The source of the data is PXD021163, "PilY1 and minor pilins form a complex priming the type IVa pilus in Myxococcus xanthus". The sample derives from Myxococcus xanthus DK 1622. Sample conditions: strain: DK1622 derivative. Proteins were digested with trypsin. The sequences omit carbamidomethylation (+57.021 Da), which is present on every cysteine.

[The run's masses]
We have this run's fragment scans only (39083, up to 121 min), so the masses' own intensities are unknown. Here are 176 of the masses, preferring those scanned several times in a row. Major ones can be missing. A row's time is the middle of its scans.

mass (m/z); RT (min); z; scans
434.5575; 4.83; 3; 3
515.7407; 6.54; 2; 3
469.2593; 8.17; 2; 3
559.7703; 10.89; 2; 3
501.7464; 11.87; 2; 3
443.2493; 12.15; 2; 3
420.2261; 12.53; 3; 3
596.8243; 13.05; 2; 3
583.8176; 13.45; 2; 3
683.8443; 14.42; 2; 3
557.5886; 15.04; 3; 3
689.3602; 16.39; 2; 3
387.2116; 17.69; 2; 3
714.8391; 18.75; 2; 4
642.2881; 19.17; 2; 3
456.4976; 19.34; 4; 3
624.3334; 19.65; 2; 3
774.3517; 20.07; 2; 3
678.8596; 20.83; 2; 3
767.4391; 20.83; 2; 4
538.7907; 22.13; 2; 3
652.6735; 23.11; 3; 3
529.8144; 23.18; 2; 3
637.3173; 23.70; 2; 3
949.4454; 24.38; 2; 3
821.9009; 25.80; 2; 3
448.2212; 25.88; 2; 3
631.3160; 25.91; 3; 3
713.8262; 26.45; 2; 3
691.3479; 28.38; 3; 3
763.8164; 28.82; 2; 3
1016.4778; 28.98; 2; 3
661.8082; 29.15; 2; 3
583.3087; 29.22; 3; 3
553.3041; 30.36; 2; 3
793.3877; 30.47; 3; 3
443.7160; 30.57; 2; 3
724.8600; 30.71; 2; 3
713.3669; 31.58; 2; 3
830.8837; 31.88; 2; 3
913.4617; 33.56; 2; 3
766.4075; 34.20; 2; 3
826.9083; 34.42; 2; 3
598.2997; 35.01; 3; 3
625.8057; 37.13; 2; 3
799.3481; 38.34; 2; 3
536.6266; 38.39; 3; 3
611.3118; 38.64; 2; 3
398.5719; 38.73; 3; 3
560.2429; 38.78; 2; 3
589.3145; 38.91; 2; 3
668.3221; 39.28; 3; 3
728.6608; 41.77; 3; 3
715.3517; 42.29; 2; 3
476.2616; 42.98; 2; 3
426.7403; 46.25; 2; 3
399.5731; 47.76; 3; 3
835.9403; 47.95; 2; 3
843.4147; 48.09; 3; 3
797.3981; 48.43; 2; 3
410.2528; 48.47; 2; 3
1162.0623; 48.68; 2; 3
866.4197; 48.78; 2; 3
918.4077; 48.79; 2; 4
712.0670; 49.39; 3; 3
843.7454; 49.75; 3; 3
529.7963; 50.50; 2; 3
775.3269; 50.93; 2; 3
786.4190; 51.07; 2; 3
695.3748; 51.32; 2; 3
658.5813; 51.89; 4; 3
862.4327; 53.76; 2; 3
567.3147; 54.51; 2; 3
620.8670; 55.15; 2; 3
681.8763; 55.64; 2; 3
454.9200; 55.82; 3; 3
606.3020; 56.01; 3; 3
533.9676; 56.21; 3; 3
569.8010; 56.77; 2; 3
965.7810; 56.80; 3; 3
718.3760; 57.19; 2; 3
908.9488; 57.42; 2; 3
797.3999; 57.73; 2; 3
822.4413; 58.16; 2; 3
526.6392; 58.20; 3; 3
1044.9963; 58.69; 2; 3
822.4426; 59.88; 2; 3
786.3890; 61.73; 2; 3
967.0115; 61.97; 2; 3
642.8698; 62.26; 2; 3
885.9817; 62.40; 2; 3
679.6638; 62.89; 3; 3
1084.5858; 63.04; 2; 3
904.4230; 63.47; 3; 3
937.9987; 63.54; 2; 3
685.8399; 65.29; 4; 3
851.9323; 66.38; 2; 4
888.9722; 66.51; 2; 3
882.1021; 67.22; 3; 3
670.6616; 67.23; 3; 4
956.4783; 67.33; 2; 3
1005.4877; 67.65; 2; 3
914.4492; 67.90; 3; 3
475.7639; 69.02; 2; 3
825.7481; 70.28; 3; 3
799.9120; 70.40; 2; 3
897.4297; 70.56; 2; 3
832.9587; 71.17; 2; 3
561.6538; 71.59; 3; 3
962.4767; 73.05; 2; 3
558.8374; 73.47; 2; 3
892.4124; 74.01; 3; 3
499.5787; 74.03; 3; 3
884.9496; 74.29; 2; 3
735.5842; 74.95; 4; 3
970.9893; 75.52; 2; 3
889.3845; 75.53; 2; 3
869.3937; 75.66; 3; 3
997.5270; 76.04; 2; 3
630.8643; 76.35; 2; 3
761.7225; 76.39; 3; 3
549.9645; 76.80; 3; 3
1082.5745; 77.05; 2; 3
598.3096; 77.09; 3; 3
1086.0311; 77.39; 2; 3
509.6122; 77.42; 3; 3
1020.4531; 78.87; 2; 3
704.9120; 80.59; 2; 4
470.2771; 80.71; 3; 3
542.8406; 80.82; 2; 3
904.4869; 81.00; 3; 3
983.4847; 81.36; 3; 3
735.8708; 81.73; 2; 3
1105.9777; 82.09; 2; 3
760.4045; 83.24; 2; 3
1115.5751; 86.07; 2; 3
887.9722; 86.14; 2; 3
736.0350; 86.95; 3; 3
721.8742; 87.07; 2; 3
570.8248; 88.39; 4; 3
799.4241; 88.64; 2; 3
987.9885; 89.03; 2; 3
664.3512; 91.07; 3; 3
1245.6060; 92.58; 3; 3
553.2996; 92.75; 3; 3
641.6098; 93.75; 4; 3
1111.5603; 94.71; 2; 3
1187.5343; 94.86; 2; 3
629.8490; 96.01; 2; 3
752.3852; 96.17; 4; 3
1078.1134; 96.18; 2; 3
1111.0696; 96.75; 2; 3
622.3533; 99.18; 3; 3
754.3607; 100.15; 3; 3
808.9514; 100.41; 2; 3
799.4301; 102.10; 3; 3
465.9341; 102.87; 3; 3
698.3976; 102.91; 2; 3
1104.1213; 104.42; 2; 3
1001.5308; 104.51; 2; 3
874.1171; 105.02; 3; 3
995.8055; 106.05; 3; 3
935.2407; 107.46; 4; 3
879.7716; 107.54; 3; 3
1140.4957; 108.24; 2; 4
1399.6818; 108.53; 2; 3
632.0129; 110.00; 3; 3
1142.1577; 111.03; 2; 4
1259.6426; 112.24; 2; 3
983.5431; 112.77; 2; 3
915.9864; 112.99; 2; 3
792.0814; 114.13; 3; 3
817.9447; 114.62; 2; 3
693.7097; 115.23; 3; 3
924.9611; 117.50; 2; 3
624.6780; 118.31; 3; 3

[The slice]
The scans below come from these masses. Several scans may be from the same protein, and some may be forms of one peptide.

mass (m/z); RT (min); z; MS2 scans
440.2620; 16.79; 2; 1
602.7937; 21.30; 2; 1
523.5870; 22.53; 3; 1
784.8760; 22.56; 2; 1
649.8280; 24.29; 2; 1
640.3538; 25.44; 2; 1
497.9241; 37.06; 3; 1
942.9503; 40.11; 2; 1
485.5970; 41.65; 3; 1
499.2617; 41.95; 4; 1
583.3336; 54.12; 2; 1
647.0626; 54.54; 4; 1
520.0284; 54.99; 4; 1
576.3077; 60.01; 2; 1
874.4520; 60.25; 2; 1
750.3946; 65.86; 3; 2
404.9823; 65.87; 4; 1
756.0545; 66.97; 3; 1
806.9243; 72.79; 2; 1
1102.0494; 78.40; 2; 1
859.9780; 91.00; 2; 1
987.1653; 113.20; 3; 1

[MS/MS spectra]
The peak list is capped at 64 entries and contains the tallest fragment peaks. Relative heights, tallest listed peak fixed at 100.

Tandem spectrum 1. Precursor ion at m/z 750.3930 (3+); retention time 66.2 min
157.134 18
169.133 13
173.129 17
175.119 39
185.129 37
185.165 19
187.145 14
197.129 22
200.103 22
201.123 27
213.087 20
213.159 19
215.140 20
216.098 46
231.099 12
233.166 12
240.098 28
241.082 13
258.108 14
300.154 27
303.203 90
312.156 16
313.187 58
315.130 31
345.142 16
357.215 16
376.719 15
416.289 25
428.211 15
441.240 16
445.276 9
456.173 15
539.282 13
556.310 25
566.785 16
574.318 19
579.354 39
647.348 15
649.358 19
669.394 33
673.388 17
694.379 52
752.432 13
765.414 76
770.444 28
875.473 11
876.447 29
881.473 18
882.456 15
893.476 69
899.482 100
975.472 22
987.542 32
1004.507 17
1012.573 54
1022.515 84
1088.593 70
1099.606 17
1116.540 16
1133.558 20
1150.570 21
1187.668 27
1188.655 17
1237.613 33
Fragment annotation: no ion series assigned
Assignment: not identified
Some peaks fit a peptide that may have been co-isolated: LAQVTSNLVENALK, charge 2, m/z 750.43; its peaks: 185.129: b2 | 313.187: b3 | 445.276: y4 | 574.318: y5 | 673.388: y6 | 987.542: y9 | 1088.593: y10 | 1187.668: y11

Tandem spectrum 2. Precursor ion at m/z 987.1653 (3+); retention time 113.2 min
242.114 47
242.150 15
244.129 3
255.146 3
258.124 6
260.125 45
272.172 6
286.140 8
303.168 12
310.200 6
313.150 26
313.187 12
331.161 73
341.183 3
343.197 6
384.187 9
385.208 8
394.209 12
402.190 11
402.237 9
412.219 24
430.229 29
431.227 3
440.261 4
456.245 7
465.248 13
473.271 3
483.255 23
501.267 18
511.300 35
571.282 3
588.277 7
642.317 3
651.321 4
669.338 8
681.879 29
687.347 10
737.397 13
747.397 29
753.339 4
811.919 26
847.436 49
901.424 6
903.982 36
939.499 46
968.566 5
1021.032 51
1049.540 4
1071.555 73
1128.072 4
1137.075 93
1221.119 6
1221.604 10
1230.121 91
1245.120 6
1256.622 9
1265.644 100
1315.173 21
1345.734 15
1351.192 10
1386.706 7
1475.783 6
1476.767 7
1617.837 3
Fragment annotation: 272.172: y2 | 440.261: y4 | 511.300: y5 | 737.397: y7 | 681.879: y13 2+ | 747.397: y14 2+ | 811.919: y15 2+ | 847.436: y16 2+ | 903.982: y17 2+ | 939.499: y18 2+ | 1021.032: y19 2+ | 1071.555: y20 2+ | 1137.075: y21 2+ | 1230.121: y22 2+ | 1265.644: y23 2+ | 1315.173: y24 2+ | 260.125: b3 | 331.161: b4 | 430.229: b5 | 501.267: b6 | 687.347: b7 | 255.146: y2-NH3 | 1345.734: y13-NH3 | 1475.783: y14-H2O | 1476.767: y14-NH3 | 1128.072: y21-H2O 2+ | 1221.119: y22-H2O 2+ | 1221.604: y22-NH3 2+ | 1256.622: y23-H2O 2+ | 242.114: b3-H2O | 313.150: b4-H2O | 412.219: b5-H2O | 483.255: b6-H2O | 669.338: b7-H2O | 901.424: b9-H2O | 303.168: a4 | 402.237: a5 | 473.271: a6 | 242.150: internal AAV | 244.129: internal TAA | 258.124: internal AW | 313.187: internal AAVA | 343.197: internal TAAV | 385.208: internal ALAE
Assignment: STAAVAWMTYALAEMPGTLTRPEAPAPR
Conf.: 0.99
Protein: Carboxypeptidase Q (MXAN_0100, Q1DG40)

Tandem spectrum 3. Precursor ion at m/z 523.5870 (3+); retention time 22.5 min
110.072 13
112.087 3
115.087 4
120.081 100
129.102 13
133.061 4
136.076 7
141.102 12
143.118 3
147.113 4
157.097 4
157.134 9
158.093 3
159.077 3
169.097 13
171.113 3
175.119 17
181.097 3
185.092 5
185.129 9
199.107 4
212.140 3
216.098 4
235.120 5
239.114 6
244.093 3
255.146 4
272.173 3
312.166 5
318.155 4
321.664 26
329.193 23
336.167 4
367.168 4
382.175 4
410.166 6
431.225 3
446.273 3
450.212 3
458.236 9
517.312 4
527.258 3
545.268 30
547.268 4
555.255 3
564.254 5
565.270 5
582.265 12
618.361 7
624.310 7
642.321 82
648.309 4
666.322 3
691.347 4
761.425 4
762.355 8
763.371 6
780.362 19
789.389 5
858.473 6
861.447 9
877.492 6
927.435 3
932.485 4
Fragment annotation: 175.119: y1 | 272.173: y2 | 329.193: y3 | 458.236: y4 | 545.268: y5 | 642.321: y6 | 321.664: y6 2+ | 789.389: y7 | 199.107: b2 | 336.167: b3 | 565.270: b6 | 666.322: b7 | 780.362: b8 | 927.435: b9 | 158.093: y1-NH3 | 255.146: y2-NH3 | 312.166: y3-NH3 | 527.258: y5-H2O | 624.310: y6-H2O | 181.097: b2-H2O | 318.155: b3-H2O | 547.268: b6-H2O | 648.309: b7-H2O | 762.355: b8-H2O | 382.175: b8-NH3 2+ | 171.113: a2 | 157.097: internal PS-CO | 159.077: internal TG | 185.092: internal PS | 216.098: internal TN | 235.120: internal PH | 239.114: internal HT | 110.072: H immonium | 112.087: R-NH3 immonium | 120.081: F immonium
Assignment: TPHTGATNFPSEGPR
Conf.: 0.99
Protein: Carboxypeptidase Q (MXAN_0100, Q1DG40)

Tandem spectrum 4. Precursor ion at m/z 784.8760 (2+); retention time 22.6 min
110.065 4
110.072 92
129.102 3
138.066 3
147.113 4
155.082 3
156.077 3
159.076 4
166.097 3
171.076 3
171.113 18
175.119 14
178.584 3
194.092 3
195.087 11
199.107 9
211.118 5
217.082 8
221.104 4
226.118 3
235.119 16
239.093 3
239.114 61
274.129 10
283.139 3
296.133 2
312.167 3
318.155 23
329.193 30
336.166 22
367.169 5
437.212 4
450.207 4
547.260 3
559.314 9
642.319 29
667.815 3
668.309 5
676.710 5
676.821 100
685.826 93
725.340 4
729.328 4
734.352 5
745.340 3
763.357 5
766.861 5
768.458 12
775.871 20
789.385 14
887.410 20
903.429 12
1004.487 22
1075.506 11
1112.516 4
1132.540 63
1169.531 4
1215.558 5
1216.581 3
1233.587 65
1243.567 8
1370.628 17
Same neutral mass as scan 3, in a different charge state and at about the same time. Shared peaks include scan 3's b2, b3, y1, y3, y6 and y7.
Fragment annotation: 175.119: y1 | 329.193: y3 | 642.319: y6 | 789.385: y7 | 903.429: y8 | 1004.487: y9 | 1075.506: y10 | 1132.540: y11 | 1233.587: y12 | 1370.628: y13 | 685.826: y13 2+ | 734.352: y14 2+ | 199.107: b2 | 336.166: b3 | 437.212: b4 | 312.167: y3-NH3 | 1215.558: y12-H2O | 676.821: y13-H2O 2+ | 725.340: y14-H2O 2+ | 318.155: b3-H2O | 547.260: b6-H2O | 171.113: a2 | 775.871: parent-H2O 2+ | 155.082: internal GP | 159.076: internal TG | 211.118: internal HT-CO | 217.082: internal SE | 221.104: internal HT-H2O | 235.119: internal PH | 239.114: internal HT | 296.133: internal HTG | 367.169: internal HTGA | 110.072: H immonium
Assignment: TPHTGATNFPSEGPR
Conf.: 0.99
Protein: Carboxypeptidase Q (MXAN_0100, Q1DG40)

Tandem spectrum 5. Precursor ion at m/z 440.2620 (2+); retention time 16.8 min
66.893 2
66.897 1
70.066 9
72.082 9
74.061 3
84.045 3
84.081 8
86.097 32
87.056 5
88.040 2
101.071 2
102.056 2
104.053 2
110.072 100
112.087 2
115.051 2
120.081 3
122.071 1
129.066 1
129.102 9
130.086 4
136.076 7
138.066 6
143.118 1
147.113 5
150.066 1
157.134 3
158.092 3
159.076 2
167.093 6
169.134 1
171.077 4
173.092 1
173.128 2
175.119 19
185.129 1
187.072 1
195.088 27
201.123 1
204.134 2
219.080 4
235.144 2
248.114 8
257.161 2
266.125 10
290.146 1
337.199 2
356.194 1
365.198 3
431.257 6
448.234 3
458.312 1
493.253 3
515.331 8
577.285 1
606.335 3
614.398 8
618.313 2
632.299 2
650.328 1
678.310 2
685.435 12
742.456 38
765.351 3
Fragment annotation: 175.119: y1 | 458.312: y4 | 515.331: y5 | 614.398: y6 | 685.435: y7 | 742.456: y8 | 195.088: b2 | 266.125: b3 | 493.253: b6 | 606.335: b7 | 158.092: y1-NH3 | 257.161: y2-NH3 | 248.114: b3-H2O | 167.093: a2 | 431.257: parent-H2O 2+ | 101.071: internal GA-CO | 129.066: internal GA | 157.134: internal AL-CO | 185.129: internal AL | 72.082: V immonium | 86.097: L/I immonium | 110.072: H immonium | 112.087: R-NH3 immonium
Assignment: HGAVGALVR
Conf.: 0.99
Protein: Carboxypeptidase Q (MXAN_0100, Q1DG40)

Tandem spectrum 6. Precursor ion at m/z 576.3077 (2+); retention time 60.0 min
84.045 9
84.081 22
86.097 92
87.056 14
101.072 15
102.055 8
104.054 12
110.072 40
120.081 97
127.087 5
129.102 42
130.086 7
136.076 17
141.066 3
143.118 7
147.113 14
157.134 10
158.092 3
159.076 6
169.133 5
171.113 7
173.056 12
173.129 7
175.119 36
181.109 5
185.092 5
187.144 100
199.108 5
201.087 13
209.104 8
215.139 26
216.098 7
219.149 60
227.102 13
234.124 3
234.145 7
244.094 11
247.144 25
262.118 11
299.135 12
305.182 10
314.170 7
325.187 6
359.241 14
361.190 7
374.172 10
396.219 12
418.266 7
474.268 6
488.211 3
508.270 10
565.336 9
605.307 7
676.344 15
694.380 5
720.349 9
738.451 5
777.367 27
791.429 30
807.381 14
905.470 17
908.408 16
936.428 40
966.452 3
Fragment annotation: 147.113: y1 | 234.145: y2 | 305.182: y3 | 418.266: y4 | 565.336: y5 | 694.380: y6 | 791.429: y7 | 396.219: y7 2+ | 905.470: y8 | 247.144: b2 | 361.190: b3 | 129.102: y1-H2O | 130.086: y1-NH3 | 219.149: a2 | 374.172: internal PEF | 488.211: internal FNPE | 84.045: E-H2O immonium | 84.081: K-NH3 immonium | 86.097: L/I immonium | 87.056: N immonium | 102.055: E immonium | 120.081: F immonium
Assignment: VFNPEFLASK
Conf.: 0.99
Protein: Cysteine synthase (MXAN_4171, Q1D4S7)
Probable co-eluting peptide: TIEMAMDALR, charge 2, m/z 575.78; its peaks: 175.119: y1 | 215.139: b2 | 359.241: y3 | 474.268: y4 | 605.307: y5 | 676.344: y6 | 807.381: y7 | 936.428: y8

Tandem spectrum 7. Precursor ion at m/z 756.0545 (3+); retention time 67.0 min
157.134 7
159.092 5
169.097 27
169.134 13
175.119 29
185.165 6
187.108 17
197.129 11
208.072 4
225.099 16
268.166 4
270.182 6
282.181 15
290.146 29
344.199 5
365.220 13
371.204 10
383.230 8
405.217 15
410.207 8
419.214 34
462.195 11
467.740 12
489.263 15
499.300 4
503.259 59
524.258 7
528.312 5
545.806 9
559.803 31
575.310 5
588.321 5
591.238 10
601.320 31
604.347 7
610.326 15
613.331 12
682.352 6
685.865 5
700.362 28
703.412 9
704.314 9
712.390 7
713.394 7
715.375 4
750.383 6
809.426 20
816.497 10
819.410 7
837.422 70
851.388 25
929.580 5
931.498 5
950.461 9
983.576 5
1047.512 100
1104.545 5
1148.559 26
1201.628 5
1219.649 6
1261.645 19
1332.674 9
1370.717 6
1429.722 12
Fragment annotation: 175.119: y1 | 290.146: y2 | 462.195: y4 | 591.238: y5 | 704.314: y6 | 851.388: y7 | 950.461: y8 | 1047.512: y9 | 524.258: y9 2+ | 1148.559: y10 | 1261.645: y11 | 1332.674: y12 | 1429.722: y13 | 715.375: y13 2+ | 371.204: b3 | 613.331: b5 | 700.362: b6 | 837.422: b7 | 419.214: b7 2+ | 467.740: b8 2+ | 503.259: b9 2+ | 559.803: b10 2+ | 1219.649: b11 | 610.326: b11 2+ | 931.498: b17 2+ | 682.352: b6-H2O | 819.410: b7-H2O | 410.207: b7-H2O 2+ | 1201.628: b11-H2O | 601.320: b11-H2O 2+ | 809.426: a7 | 750.383: parent-NH3 3+ | 169.097: internal PA | 169.134: internal PV-CO | 197.129: internal PV | 225.099: internal SH | 282.181: internal PAL | 344.199: internal PVF | 383.230: internal PALT
Assignment: RVDLESHPALTPVFLEGDDR
Conf.: 0.99
Protein: Response regulator/GGDEF/GAF domain protein (MXAN_5053, Q1D2B5)

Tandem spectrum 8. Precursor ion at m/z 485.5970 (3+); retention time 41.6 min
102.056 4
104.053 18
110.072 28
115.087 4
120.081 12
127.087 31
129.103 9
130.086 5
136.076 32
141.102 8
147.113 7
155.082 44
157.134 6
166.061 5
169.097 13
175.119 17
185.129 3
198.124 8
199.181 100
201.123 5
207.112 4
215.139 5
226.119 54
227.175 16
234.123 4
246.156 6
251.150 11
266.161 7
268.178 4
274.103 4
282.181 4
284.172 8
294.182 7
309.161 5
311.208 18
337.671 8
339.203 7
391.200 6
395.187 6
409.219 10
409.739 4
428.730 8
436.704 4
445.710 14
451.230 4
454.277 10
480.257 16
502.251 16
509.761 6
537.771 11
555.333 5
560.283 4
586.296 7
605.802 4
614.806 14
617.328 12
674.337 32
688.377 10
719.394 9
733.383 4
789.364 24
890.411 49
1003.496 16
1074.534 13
Fragment annotation: 175.119: y1 | 246.156: y2 | 409.219: y3 | 480.257: y4 | 309.161: y5 2+ | 674.337: y6 | 337.671: y6 2+ | 789.364: y7 | 395.187: y7 2+ | 890.411: y8 | 445.710: y8 2+ | 1003.496: y9 | 502.251: y9 2+ | 1074.534: y10 | 537.771: y10 2+ | 586.296: y11 2+ | 391.200: y11 3+ | 614.806: y12 2+ | 227.175: b2 | 436.704: y8-H2O 2+ | 605.802: y12-H2O 2+ | 199.181: a2 | 127.087: internal GP-CO | 141.102: internal PA-CO | 155.082: internal GP | 157.134: internal AL-CO | 169.097: internal PA | 185.129: internal AL | 215.139: internal LT | 226.119: internal GPA | 274.103: internal TDG | 282.181: internal PAL | 339.203: internal IGPA | 110.072: H immonium | 136.076: Y immonium
Assignment: LIGPALTDGHAYAR
Conf.: 0.99
Protein: Carboxypeptidase Q (MXAN_0100, Q1DG40)

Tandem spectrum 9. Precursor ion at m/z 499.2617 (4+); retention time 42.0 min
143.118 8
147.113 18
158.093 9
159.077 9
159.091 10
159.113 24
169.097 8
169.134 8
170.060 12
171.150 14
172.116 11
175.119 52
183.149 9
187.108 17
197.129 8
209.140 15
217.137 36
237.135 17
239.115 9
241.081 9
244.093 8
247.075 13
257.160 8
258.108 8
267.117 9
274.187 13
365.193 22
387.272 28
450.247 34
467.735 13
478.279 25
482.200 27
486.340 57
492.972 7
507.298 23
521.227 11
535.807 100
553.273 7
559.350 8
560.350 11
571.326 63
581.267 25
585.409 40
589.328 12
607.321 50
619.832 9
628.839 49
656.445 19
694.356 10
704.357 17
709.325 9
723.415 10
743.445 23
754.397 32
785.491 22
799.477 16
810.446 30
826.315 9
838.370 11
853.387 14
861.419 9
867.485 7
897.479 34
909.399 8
Fragment annotation: 175.119: y1 | 274.187: y2 | 743.445: y7 | 507.298: y10 2+ | 535.807: y11 2+ | 571.326: y12 2+ | 628.839: y13 2+ | 694.356: y14 2+ | 237.135: b2 | 365.193: b4 | 478.279: b5 | 607.321: b6 | 853.387: b8 | 158.093: y1-NH3 | 257.160: y2-NH3 | 619.832: y13-H2O 2+ | 209.140: a2 | 244.093: internal DAG
Assignment: HVGALEMDAGGGRPVSVSVR
Conf.: 0.99
Protein: Carboxypeptidase Q (MXAN_0100, Q1DG40)

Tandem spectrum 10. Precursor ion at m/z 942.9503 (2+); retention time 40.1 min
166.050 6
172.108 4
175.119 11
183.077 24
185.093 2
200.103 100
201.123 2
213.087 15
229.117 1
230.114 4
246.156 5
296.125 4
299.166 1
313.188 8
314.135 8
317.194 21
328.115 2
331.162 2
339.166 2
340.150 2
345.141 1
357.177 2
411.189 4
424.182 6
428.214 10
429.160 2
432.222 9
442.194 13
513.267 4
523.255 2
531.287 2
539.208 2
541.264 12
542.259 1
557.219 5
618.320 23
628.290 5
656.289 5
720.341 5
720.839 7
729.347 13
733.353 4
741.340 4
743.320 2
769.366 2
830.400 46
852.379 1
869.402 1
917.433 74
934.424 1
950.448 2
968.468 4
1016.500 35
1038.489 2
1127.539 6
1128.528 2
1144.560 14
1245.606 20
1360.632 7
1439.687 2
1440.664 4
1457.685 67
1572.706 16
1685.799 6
Fragment annotation: 175.119: y1 | 246.156: y2 | 317.194: y3 | 432.222: y4 | 531.287: y5 | 618.320: y6 | 733.353: y7 | 830.400: y8 | 917.433: y9 | 1016.500: y10 | 1144.560: y11 | 1245.606: y12 | 1360.632: y13 | 1457.685: y14 | 729.347: y14 2+ | 1572.706: y15 | 1685.799: y16 | 200.103: b2 | 313.188: b3 | 428.214: b4 | 741.340: b7 | 869.402: b8 | 968.468: b9 | 1127.539: y11-NH3 | 1439.687: y14-H2O | 1440.664: y14-NH3 | 720.341: y14-H2O 2+ | 720.839: y14-NH3 2+ | 183.077: b2-NH3 | 411.189: b4-NH3 | 852.379: b8-NH3 | 172.108: a2 | 185.093: internal SP | 201.123: internal ID-CO | 213.087: internal DP | 229.117: internal ID | 230.114: internal TQ | 296.125: internal PDT-H2O | 314.135: internal PDT | 328.115: internal DPD | 345.141: internal DTQ | 357.177: internal QID | 429.160: internal DPDT | 442.194: internal PDTQ | 541.264: internal PDTQV | 628.290: internal PDTQVS
Assignment: AQIDPDTQVSPDSVDAAR
Conf.: 0.99
Protein: Histone deacetylase family protein (MXAN_5908, Q1CZX8)

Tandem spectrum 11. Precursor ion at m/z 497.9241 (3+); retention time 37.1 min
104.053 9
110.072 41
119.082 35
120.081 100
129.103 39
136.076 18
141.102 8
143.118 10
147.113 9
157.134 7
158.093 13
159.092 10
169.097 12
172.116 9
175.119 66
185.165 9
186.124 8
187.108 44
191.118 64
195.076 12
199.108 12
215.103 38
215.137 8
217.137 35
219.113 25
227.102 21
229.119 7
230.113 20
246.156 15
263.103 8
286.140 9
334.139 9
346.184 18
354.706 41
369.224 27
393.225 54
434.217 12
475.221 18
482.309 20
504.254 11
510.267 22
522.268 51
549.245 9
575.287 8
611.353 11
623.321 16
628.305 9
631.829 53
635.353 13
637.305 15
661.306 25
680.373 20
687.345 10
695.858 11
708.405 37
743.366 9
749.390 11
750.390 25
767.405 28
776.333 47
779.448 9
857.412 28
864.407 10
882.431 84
Fragment annotation: 175.119: y1 | 246.156: y2 | 393.225: y3 | 522.268: y4 | 635.353: y5 | 749.390: y6 | 575.287: y9 2+ | 631.829: y10 2+ | 695.858: y11 2+ | 230.113: b2 | 743.366: b6 | 857.412: b7 | 158.093: y1-NH3 | 504.254: y4-H2O | 623.321: y10-NH3 2+ | 687.345: y11-NH3 2+ | 120.081: F immonium
Assignment: TQLRDENLEFAR
Conf.: 0.99
Protein: Response regulator/GGDEF/GAF domain protein (MXAN_5053, Q1D2B5)

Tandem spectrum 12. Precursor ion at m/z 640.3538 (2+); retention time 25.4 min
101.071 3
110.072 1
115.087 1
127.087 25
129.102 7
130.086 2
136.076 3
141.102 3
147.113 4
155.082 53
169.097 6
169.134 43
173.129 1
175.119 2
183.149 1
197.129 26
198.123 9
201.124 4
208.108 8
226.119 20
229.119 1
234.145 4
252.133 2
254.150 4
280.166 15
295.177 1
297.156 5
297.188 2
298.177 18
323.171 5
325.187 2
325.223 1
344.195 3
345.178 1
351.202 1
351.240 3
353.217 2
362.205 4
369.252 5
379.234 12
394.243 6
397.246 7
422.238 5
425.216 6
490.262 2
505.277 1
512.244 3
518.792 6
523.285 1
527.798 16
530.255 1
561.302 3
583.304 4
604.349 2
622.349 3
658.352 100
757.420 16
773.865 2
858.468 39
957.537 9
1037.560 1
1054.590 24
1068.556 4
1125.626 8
Fragment annotation: 147.113: y1 | 234.145: y2 | 362.205: y3 | 490.262: y4 | 561.302: y5 | 658.352: y6 | 757.420: y7 | 858.468: y8 | 957.537: y9 | 1054.590: y10 | 527.798: y10 2+ | 1125.626: y11 | 155.082: b2 | 226.119: b3 | 323.171: b4 | 422.238: b5 | 523.285: b6 | 622.349: b7 | 129.102: y1-H2O | 130.086: y1-NH3 | 344.195: y3-H2O | 345.178: y3-NH3 | 1037.560: y10-NH3 | 518.792: y10-H2O 2+ | 208.108: b3-H2O | 505.277: b6-H2O | 604.349: b7-H2O | 127.087: a2 | 198.123: a3 | 295.177: a4 | 394.243: a5 | 141.102: internal PA-CO | 169.097: internal PA | 169.134: internal PV-CO | 173.129: internal VT-CO | 197.129: internal PV | 201.124: internal VT | 280.166: internal PVT-H2O | 297.156: internal PAQ | 298.177: internal PVT | 397.246: internal PVTV | 425.216: internal PAQQ | 512.244: internal PAQQS | 101.071: Q immonium
Assignment: GPAPVTVPAQQSK
Conf.: 0.99
Protein: Carboxypeptidase Q (MXAN_0100, Q1DG40)

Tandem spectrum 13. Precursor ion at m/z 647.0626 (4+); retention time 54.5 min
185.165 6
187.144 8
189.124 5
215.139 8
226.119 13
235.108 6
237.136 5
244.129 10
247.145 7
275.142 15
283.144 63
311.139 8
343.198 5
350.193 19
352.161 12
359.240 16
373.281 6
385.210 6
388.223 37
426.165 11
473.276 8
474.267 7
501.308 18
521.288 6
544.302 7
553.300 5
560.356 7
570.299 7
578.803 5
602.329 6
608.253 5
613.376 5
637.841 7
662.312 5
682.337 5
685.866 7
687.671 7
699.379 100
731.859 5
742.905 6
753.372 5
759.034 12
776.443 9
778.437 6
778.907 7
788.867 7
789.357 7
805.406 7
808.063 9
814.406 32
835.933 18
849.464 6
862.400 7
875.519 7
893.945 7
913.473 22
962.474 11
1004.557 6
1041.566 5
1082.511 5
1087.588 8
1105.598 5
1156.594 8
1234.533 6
Fragment annotation: 359.240: y3 | 474.267: y4 | 602.329: y5 | 699.379: y6 | 350.193: y6 2+ | 814.406: y7 | 913.473: y8 | 1041.566: y9 | 521.288: y9 2+ | 1156.594: y10 | 578.803: y10 2+ | 685.866: y12 2+ | 893.945: y16 2+ | 962.474: y17 2+ | 687.671: y18 3+ | 759.034: y20 3+ | 808.063: y21 3+ | 311.139: b2 | 426.165: b3 | 608.253: b10 2+ | 283.144: a2 | 187.144: internal TL-CO | 215.139: internal TL | 226.119: internal PQ | 237.136: internal VH | 244.129: internal DK | 343.198: internal DKV | 352.161: internal DVH
Assignment: YFDVHHTEADTLDKVDPQDLAR
Conf.: 0.99
Protein: Carboxypeptidase Q (MXAN_0100, Q1DG40)

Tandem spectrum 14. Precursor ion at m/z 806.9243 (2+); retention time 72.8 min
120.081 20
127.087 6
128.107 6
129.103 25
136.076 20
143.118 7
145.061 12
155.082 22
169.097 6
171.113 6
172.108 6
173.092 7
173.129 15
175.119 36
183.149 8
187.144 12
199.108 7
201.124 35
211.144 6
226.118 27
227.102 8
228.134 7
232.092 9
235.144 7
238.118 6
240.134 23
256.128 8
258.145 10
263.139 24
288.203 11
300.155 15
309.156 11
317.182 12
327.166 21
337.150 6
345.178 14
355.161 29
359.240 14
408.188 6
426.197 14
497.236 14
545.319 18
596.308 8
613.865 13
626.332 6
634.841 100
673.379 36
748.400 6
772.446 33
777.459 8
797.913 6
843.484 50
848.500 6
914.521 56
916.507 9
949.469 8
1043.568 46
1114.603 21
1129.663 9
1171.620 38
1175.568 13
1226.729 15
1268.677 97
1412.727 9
Fragment annotation: 175.119: y1 | 288.203: y2 | 359.240: y3 | 545.319: y4 | 673.379: y5 | 772.446: y6 | 843.484: y7 | 914.521: y8 | 1043.568: y9 | 1114.603: y10 | 1171.620: y11 | 1268.677: y12 | 634.841: y12 2+ | 1412.727: y14 | 201.124: b2 | 258.145: b3 | 345.178: b4 | 626.332: y12-NH3 2+ | 240.134: b3-H2O | 327.166: b4-H2O | 173.129: a2 | 317.182: a4 | 127.087: internal PG-CO | 143.118: internal AV-CO | 145.061: internal SG | 155.082: internal PG | 171.113: internal AV | 226.118: internal PGA | 228.134: internal VQ | 232.092: internal SGS | 355.161: internal PGAE | 426.197: internal PGAEA | 497.236: internal PGAEAA
Assignment: LSGSPGAEAAVQWALR
Conf.: 0.99
Protein: Carboxypeptidase Q (MXAN_0100, Q1DG40)

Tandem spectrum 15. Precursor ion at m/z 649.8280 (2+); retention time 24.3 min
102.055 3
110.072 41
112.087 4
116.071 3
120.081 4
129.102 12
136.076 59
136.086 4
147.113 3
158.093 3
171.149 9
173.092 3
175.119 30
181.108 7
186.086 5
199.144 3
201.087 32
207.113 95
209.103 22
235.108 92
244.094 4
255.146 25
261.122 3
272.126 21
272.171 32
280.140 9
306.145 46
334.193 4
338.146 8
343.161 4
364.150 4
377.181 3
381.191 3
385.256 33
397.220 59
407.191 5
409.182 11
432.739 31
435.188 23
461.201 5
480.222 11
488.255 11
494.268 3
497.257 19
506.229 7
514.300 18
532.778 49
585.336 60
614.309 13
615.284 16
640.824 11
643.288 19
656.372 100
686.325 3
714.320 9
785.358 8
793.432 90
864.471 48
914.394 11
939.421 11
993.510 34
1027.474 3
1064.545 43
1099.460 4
Fragment annotation: 175.119: y1 | 272.171: y2 | 385.256: y3 | 514.300: y4 | 585.336: y5 | 656.372: y6 | 793.432: y7 | 397.220: y7 2+ | 864.471: y8 | 432.739: y8 2+ | 993.510: y9 | 497.257: y9 2+ | 1064.545: y10 | 532.778: y10 2+ | 614.309: y11 2+ | 235.108: b2 | 306.145: b3 | 435.188: b4 | 506.229: b5 | 643.288: b6 | 714.320: b7 | 785.358: b8 | 914.394: b9 | 158.093: y1-NH3 | 255.146: y2-NH3 | 488.255: y9-H2O 2+ | 207.113: a2 | 407.191: a4 | 615.284: a6 | 686.325: a7 | 640.824: parent-H2O 2+ | 173.092: internal AE-CO | 181.108: internal AH-CO | 201.087: internal AE | 209.103: internal AH | 272.126: internal AEA | 280.140: internal AHA | 338.146: internal EAH | 364.150: internal YAE | 409.182: internal AEAH | 102.055: E immonium | 110.072: H immonium | 112.087: R-NH3 immonium | 136.076: Y immonium
Assignment: AYAEAHAAELPR
Conf.: 0.99
Protein: Carboxypeptidase Q (MXAN_0100, Q1DG40)

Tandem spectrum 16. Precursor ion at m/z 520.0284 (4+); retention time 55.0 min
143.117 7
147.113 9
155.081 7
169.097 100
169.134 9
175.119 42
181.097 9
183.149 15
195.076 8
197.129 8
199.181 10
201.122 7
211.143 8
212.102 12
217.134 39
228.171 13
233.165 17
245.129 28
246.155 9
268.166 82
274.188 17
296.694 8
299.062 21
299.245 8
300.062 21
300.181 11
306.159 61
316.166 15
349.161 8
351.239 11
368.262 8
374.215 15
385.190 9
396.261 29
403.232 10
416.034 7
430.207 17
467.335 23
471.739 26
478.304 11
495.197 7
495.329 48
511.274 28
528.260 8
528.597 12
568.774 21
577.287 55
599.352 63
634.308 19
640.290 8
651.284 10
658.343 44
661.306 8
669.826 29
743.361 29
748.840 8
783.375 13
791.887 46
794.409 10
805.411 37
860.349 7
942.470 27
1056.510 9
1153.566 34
Fragment annotation: 175.119: y1 | 246.155: y2 | 374.215: y3 | 511.274: y4 | 658.343: y5 | 805.411: y6 | 942.470: y7 | 471.739: y7 2+ | 1056.510: y8 | 1153.566: y9 | 577.287: y9 2+ | 385.190: y9 3+ | 634.308: y10 2+ | 669.826: y11 2+ | 743.361: y12 2+ | 791.887: y13 2+ | 528.260: y13 3+ | 228.171: b2 | 396.261: b4 | 495.329: b5 | 296.694: b6 2+ | 568.774: y9-NH3 2+ | 783.375: y13-NH3 2+ | 211.143: b2-NH3 | 478.304: b5-NH3 | 467.335: a5 | 169.097: internal PA | 169.134: internal VP-CO | 197.129: internal VP | 212.102: internal NP | 217.134: internal PF-CO | 245.129: internal PF | 268.166: internal VPA | 316.166: internal PFA | 349.161: internal PNH | 430.207: internal PFAN | 528.597: y13 3+ 13C
Assignment: KVPAVPFANPNHFFHQAR
Conf.: 0.99
Protein: Cysteine synthase (MXAN_4171, Q1D4S7)

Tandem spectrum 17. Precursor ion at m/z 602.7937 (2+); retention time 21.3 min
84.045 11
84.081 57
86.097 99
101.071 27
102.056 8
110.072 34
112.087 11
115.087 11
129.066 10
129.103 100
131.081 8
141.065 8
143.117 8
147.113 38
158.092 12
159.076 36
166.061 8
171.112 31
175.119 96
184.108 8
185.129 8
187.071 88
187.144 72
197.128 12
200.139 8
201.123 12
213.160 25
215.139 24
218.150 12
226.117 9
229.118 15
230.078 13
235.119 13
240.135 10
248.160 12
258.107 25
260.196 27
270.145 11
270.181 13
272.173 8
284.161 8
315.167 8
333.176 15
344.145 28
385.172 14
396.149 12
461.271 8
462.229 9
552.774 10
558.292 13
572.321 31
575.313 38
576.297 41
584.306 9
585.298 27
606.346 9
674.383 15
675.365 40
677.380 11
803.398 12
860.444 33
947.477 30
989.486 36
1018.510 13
Fragment annotation: 175.119: y1 | 462.229: y4 | 575.313: y5 | 674.383: y6 | 860.444: y8 | 947.477: y9 | 1018.510: y10 | 187.071: b2 | 258.107: b3 | 158.092: y1-NH3 | 558.292: y5-NH3 | 159.076: a2 | 84.045: E-H2O immonium | 86.097: L/I immonium | 102.056: E immonium | 112.087: R-NH3 immonium
Assignment: GEASGEVLASER
Conf.: 0.99
Protein: Carboxypeptidase Q (MXAN_0100, Q1DG40)

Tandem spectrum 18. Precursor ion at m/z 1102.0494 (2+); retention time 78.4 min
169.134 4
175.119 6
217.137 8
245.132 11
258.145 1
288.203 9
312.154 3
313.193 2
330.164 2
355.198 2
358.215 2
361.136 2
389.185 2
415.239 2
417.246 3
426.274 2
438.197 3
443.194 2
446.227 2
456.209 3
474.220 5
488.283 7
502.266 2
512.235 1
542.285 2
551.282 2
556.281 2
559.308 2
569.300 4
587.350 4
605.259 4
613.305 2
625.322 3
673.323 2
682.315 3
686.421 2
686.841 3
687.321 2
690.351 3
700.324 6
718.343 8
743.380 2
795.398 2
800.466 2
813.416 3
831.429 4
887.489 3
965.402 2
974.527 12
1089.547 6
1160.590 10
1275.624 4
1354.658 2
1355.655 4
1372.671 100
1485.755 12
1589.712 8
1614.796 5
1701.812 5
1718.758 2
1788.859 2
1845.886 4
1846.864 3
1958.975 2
Fragment annotation: 175.119: y1 | 288.203: y2 | 417.246: y3 | 488.283: y4 | 587.350: y5 | 686.421: y6 | 800.466: y7 | 887.489: y8 | 974.527: y9 | 1089.547: y10 | 1160.590: y11 | 1275.624: y12 | 1372.671: y13 | 686.841: y13 2+ | 1485.755: y14 | 743.380: y14 2+ | 1614.796: y15 | 1701.812: y16 | 1788.859: y17 | 1845.886: y18 | 1958.975: y19 | 245.132: b2 | 358.215: b3 | 415.239: b4 | 502.266: b5 | 718.343: b7 | 831.429: b8 | 1354.658: y13-H2O | 1355.655: y13-NH3 | 813.416: b8-H2O | 217.137: a2 | 690.351: a7 | 258.145: internal LGS | 312.154: internal SEL-H2O | 330.164: internal SEL | 361.136: internal GSSE | 389.185: internal MLGS
Assignment: LMLGSSELPDADSSNVVAEIR
Conf.: 0.99
Protein: Carboxypeptidase Q (MXAN_0100, Q1DG40)

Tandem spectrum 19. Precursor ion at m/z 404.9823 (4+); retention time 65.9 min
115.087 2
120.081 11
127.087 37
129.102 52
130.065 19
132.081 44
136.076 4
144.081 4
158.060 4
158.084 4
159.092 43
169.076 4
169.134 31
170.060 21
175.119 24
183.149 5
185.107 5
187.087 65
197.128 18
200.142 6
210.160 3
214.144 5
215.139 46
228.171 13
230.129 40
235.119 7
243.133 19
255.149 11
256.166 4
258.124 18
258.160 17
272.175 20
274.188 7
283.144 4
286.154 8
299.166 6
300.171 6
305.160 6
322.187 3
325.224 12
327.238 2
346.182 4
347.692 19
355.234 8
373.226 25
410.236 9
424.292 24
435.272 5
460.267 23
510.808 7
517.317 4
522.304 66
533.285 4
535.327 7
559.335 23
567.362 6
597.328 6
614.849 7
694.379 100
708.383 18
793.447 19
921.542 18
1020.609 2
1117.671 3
Fragment annotation: 175.119: y1 | 274.188: y2 | 460.267: y3 | 597.328: y4 | 299.166: y4 2+ | 694.379: y5 | 347.692: y5 2+ | 793.447: y6 | 921.542: y7 | 1020.609: y8 | 510.808: y8 2+ | 1117.671: y9 | 559.335: y9 2+ | 373.226: y9 3+ | 258.124: b2 | 614.849: y10-H2O 2+ | 230.129: a2 | 325.224: internal PVK | 327.238: internal VKV | 424.292: internal PVKV | 159.092: W immonium
Assignment: AWLEPVKVPHWVR
Conf.: 0.99
Protein: Carboxypeptidase Q (MXAN_0100, Q1DG40)

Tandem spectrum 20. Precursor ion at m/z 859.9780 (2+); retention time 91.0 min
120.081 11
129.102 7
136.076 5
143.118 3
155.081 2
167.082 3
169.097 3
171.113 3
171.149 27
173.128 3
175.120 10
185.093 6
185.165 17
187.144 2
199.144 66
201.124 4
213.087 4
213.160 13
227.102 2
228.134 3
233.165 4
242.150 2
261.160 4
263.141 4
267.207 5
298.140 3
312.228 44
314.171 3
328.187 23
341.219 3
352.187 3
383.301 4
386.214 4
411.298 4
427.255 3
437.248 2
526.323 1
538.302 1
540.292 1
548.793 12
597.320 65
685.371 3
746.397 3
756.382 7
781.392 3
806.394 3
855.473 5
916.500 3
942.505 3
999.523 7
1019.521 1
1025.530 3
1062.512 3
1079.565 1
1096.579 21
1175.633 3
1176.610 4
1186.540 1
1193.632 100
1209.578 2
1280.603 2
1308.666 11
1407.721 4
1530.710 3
Fragment annotation: 175.120: y1 | 437.248: y3 | 538.302: y4 | 685.371: y5 | 855.473: y7 | 942.505: y8 | 999.523: y9 | 1096.579: y10 | 548.793: y10 2+ | 1193.632: y11 | 597.320: y11 2+ | 1308.666: y12 | 1407.721: y13 | 199.144: b2 | 312.228: b3 | 411.298: b4 | 526.323: b5 | 1176.610: y11-NH3 | 171.149: a2 | 383.301: a4 | 143.118: internal GL-CO | 155.081: internal PG | 171.113: internal GL | 185.093: internal DP-CO | 185.165: internal VL-CO | 213.087: internal DP | 213.160: internal VL | 233.165: internal LF-CO | 261.160: internal LF | 263.141: internal YV | 328.187: internal LVD | 427.255: internal VLVD | 120.081: F immonium | 136.076: Y immonium
Assignment: VVLVDPPGSGLFTYVR
Conf.: 0.99
Protein: Cysteine synthase (MXAN_4171, Q1D4S7)

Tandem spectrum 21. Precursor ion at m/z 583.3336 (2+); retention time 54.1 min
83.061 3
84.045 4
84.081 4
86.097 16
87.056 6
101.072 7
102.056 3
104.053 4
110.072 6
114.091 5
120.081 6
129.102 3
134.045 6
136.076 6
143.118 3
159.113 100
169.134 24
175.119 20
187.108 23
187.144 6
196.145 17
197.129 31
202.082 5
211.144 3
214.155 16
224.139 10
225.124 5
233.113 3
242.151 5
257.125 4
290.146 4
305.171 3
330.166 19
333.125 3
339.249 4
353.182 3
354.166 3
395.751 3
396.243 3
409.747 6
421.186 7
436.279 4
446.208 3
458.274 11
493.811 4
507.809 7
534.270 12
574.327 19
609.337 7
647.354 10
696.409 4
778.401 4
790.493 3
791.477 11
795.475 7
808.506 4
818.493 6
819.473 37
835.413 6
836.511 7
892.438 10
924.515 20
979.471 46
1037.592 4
Fragment annotation: 134.045: y1 | 233.113: y2 | 330.166: y3 | 696.409: y6 | 795.475: y7 | 924.515: y8 | 1037.592: y9 | 242.151: b2 | 836.511: b7 | 224.139: b2-H2O | 225.124: b2-NH3 | 353.182: b3-H2O | 354.166: b3-NH3 | 609.337: b5-NH3 | 305.171: b5-NH3 2+ | 818.493: b7-H2O | 819.473: b7-NH3 | 409.747: b7-H2O 2+ | 458.274: b8-H2O 2+ | 507.809: b9-H2O 2+ | 101.072: a1 | 214.155: a2 | 808.506: a7 | 574.327: parent-H2O 2+ | 84.045: E-H2O immonium | 86.097: L/I immonium | 102.056: E immonium
Assignment: QLEVRPLPVD
Conf.: 0.99
Protein: Cysteine synthase (MXAN_4171, Q1D4S7)
Probable co-eluting peptide: SVSGGMLLMDR, charge 2, m/z 583.29; its peaks: 175.119: y1 | 187.108: b2 | 290.146: y2 | 421.186: y3 | 534.270: y4 | 647.354: y5 | 778.401: y6 | 835.413: y7 | 892.438: y8 | 979.471: y9

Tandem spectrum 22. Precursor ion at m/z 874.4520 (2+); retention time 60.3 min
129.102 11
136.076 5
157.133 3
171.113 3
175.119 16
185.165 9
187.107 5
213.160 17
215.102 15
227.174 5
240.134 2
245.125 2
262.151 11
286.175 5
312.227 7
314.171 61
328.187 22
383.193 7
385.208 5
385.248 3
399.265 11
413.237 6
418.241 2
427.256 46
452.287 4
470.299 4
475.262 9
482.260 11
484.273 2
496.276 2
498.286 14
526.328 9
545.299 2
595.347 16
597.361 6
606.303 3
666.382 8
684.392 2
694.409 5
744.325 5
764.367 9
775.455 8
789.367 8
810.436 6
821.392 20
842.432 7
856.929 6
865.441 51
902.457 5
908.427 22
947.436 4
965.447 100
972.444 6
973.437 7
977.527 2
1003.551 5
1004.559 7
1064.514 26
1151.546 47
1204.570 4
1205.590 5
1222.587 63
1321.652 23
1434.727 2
Fragment annotation: 175.119: y1 | 262.151: y2 | 418.241: y4 | 475.262: y5 | 606.303: y6 | 764.367: y8 | 821.392: y9 | 908.427: y10 | 965.447: y11 | 1064.514: y12 | 1151.546: y13 | 1222.587: y14 | 1321.652: y15 | 1434.727: y16 | 215.102: b2 | 314.171: b3 | 427.256: b4 | 526.328: b5 | 597.361: b6 | 684.392: b7 | 245.125: y2-NH3 | 947.436: y11-H2O | 1204.570: y14-H2O | 666.382: b7-H2O | 187.107: a2 | 286.175: a3 | 865.441: parent-H2O 2+ | 171.113: internal VA | 185.165: internal VL-CO | 213.160: internal VL | 312.227: internal VLV | 328.187: internal DVL
Assignment: VDVLVASVGSGGTMGGVSR
Conf.: 0.99
Protein: Cysteine synthase (MXAN_4171, Q1D4S7)

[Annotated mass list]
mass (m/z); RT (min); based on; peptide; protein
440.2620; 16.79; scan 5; HGAVGALVR; Carboxypeptidase Q (Q1DG40)
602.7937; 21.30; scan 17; GEASGEVLASER; Carboxypeptidase Q (Q1DG40)
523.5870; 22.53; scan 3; TPHTGATNFPSEGPR; Carboxypeptidase Q (Q1DG40)
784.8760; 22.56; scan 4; TPHTGATNFPSEGPR; Carboxypeptidase Q (Q1DG40)
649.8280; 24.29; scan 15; AYAEAHAAELPR; Carboxypeptidase Q (Q1DG40)
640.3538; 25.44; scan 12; GPAPVTVPAQQSK; Carboxypeptidase Q (Q1DG40)
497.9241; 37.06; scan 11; TQLRDENLEFAR; Response regulator/GGDEF/GAF domain protein (Q1D2B5)
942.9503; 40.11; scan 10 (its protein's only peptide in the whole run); AQIDPDTQVSPDSVDAAR; Histone deacetylase family protein (Q1CZX8) (rests on one peptide)
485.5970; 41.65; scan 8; LIGPALTDGHAYAR; Carboxypeptidase Q (Q1DG40)
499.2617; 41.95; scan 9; HVGALEMDAGGGRPVSVSVR; Carboxypeptidase Q (Q1DG40)
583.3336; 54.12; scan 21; QLEVRPLPVD; Cysteine synthase (Q1D4S7)
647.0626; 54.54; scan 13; YFDVHHTEADTLDKVDPQDLAR; Carboxypeptidase Q (Q1DG40)
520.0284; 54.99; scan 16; KVPAVPFANPNHFFHQAR; Cysteine synthase (Q1D4S7)
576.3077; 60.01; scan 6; VFNPEFLASK; Cysteine synthase (Q1D4S7)
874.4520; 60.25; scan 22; VDVLVASVGSGGTMGGVSR; Cysteine synthase (Q1D4S7)
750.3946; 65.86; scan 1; unlabelled; -
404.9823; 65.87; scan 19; AWLEPVKVPHWVR; Carboxypeptidase Q (Q1DG40)
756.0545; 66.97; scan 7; RVDLESHPALTPVFLEGDDR; Response regulator/GGDEF/GAF domain protein (Q1D2B5)
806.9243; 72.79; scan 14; LSGSPGAEAAVQWALR; Carboxypeptidase Q (Q1DG40)
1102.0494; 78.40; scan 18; LMLGSSELPDADSSNVVAEIR; Carboxypeptidase Q (Q1DG40)
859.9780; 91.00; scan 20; VVLVDPPGSGLFTYVR; Cysteine synthase (Q1D4S7)
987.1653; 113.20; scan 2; STAAVAWMTYALAEMPGTLTRPEAPAPR; Carboxypeptidase Q (Q1DG40)

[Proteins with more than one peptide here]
- Scans 2, 3, 4, 5, 8, 9, 12, 13, 14, 15, 17, 18 and 19: 12 peptides of Carboxypeptidase Q (MXAN_0100, Q1DG40). These scans cover residues 54-67, 79-94, 103-127, 203-211, 220-234, 261-281, 350-381 and 435-497 of its 501 residues.
- Scans 6, 16, 20, 21 and 22: 5 peptides of Cysteine synthase (MXAN_4171, Q1D4S7). These scans cover residues 116-133, 172-190, 201-216 and 311-330 of its 330 residues.
- Scans 7 and 11: 2 peptides of Response regulator/GGDEF/GAF domain protein (MXAN_5053, Q1D2B5). These scans cover residues 128-139 and 543-562 of its 616 residues.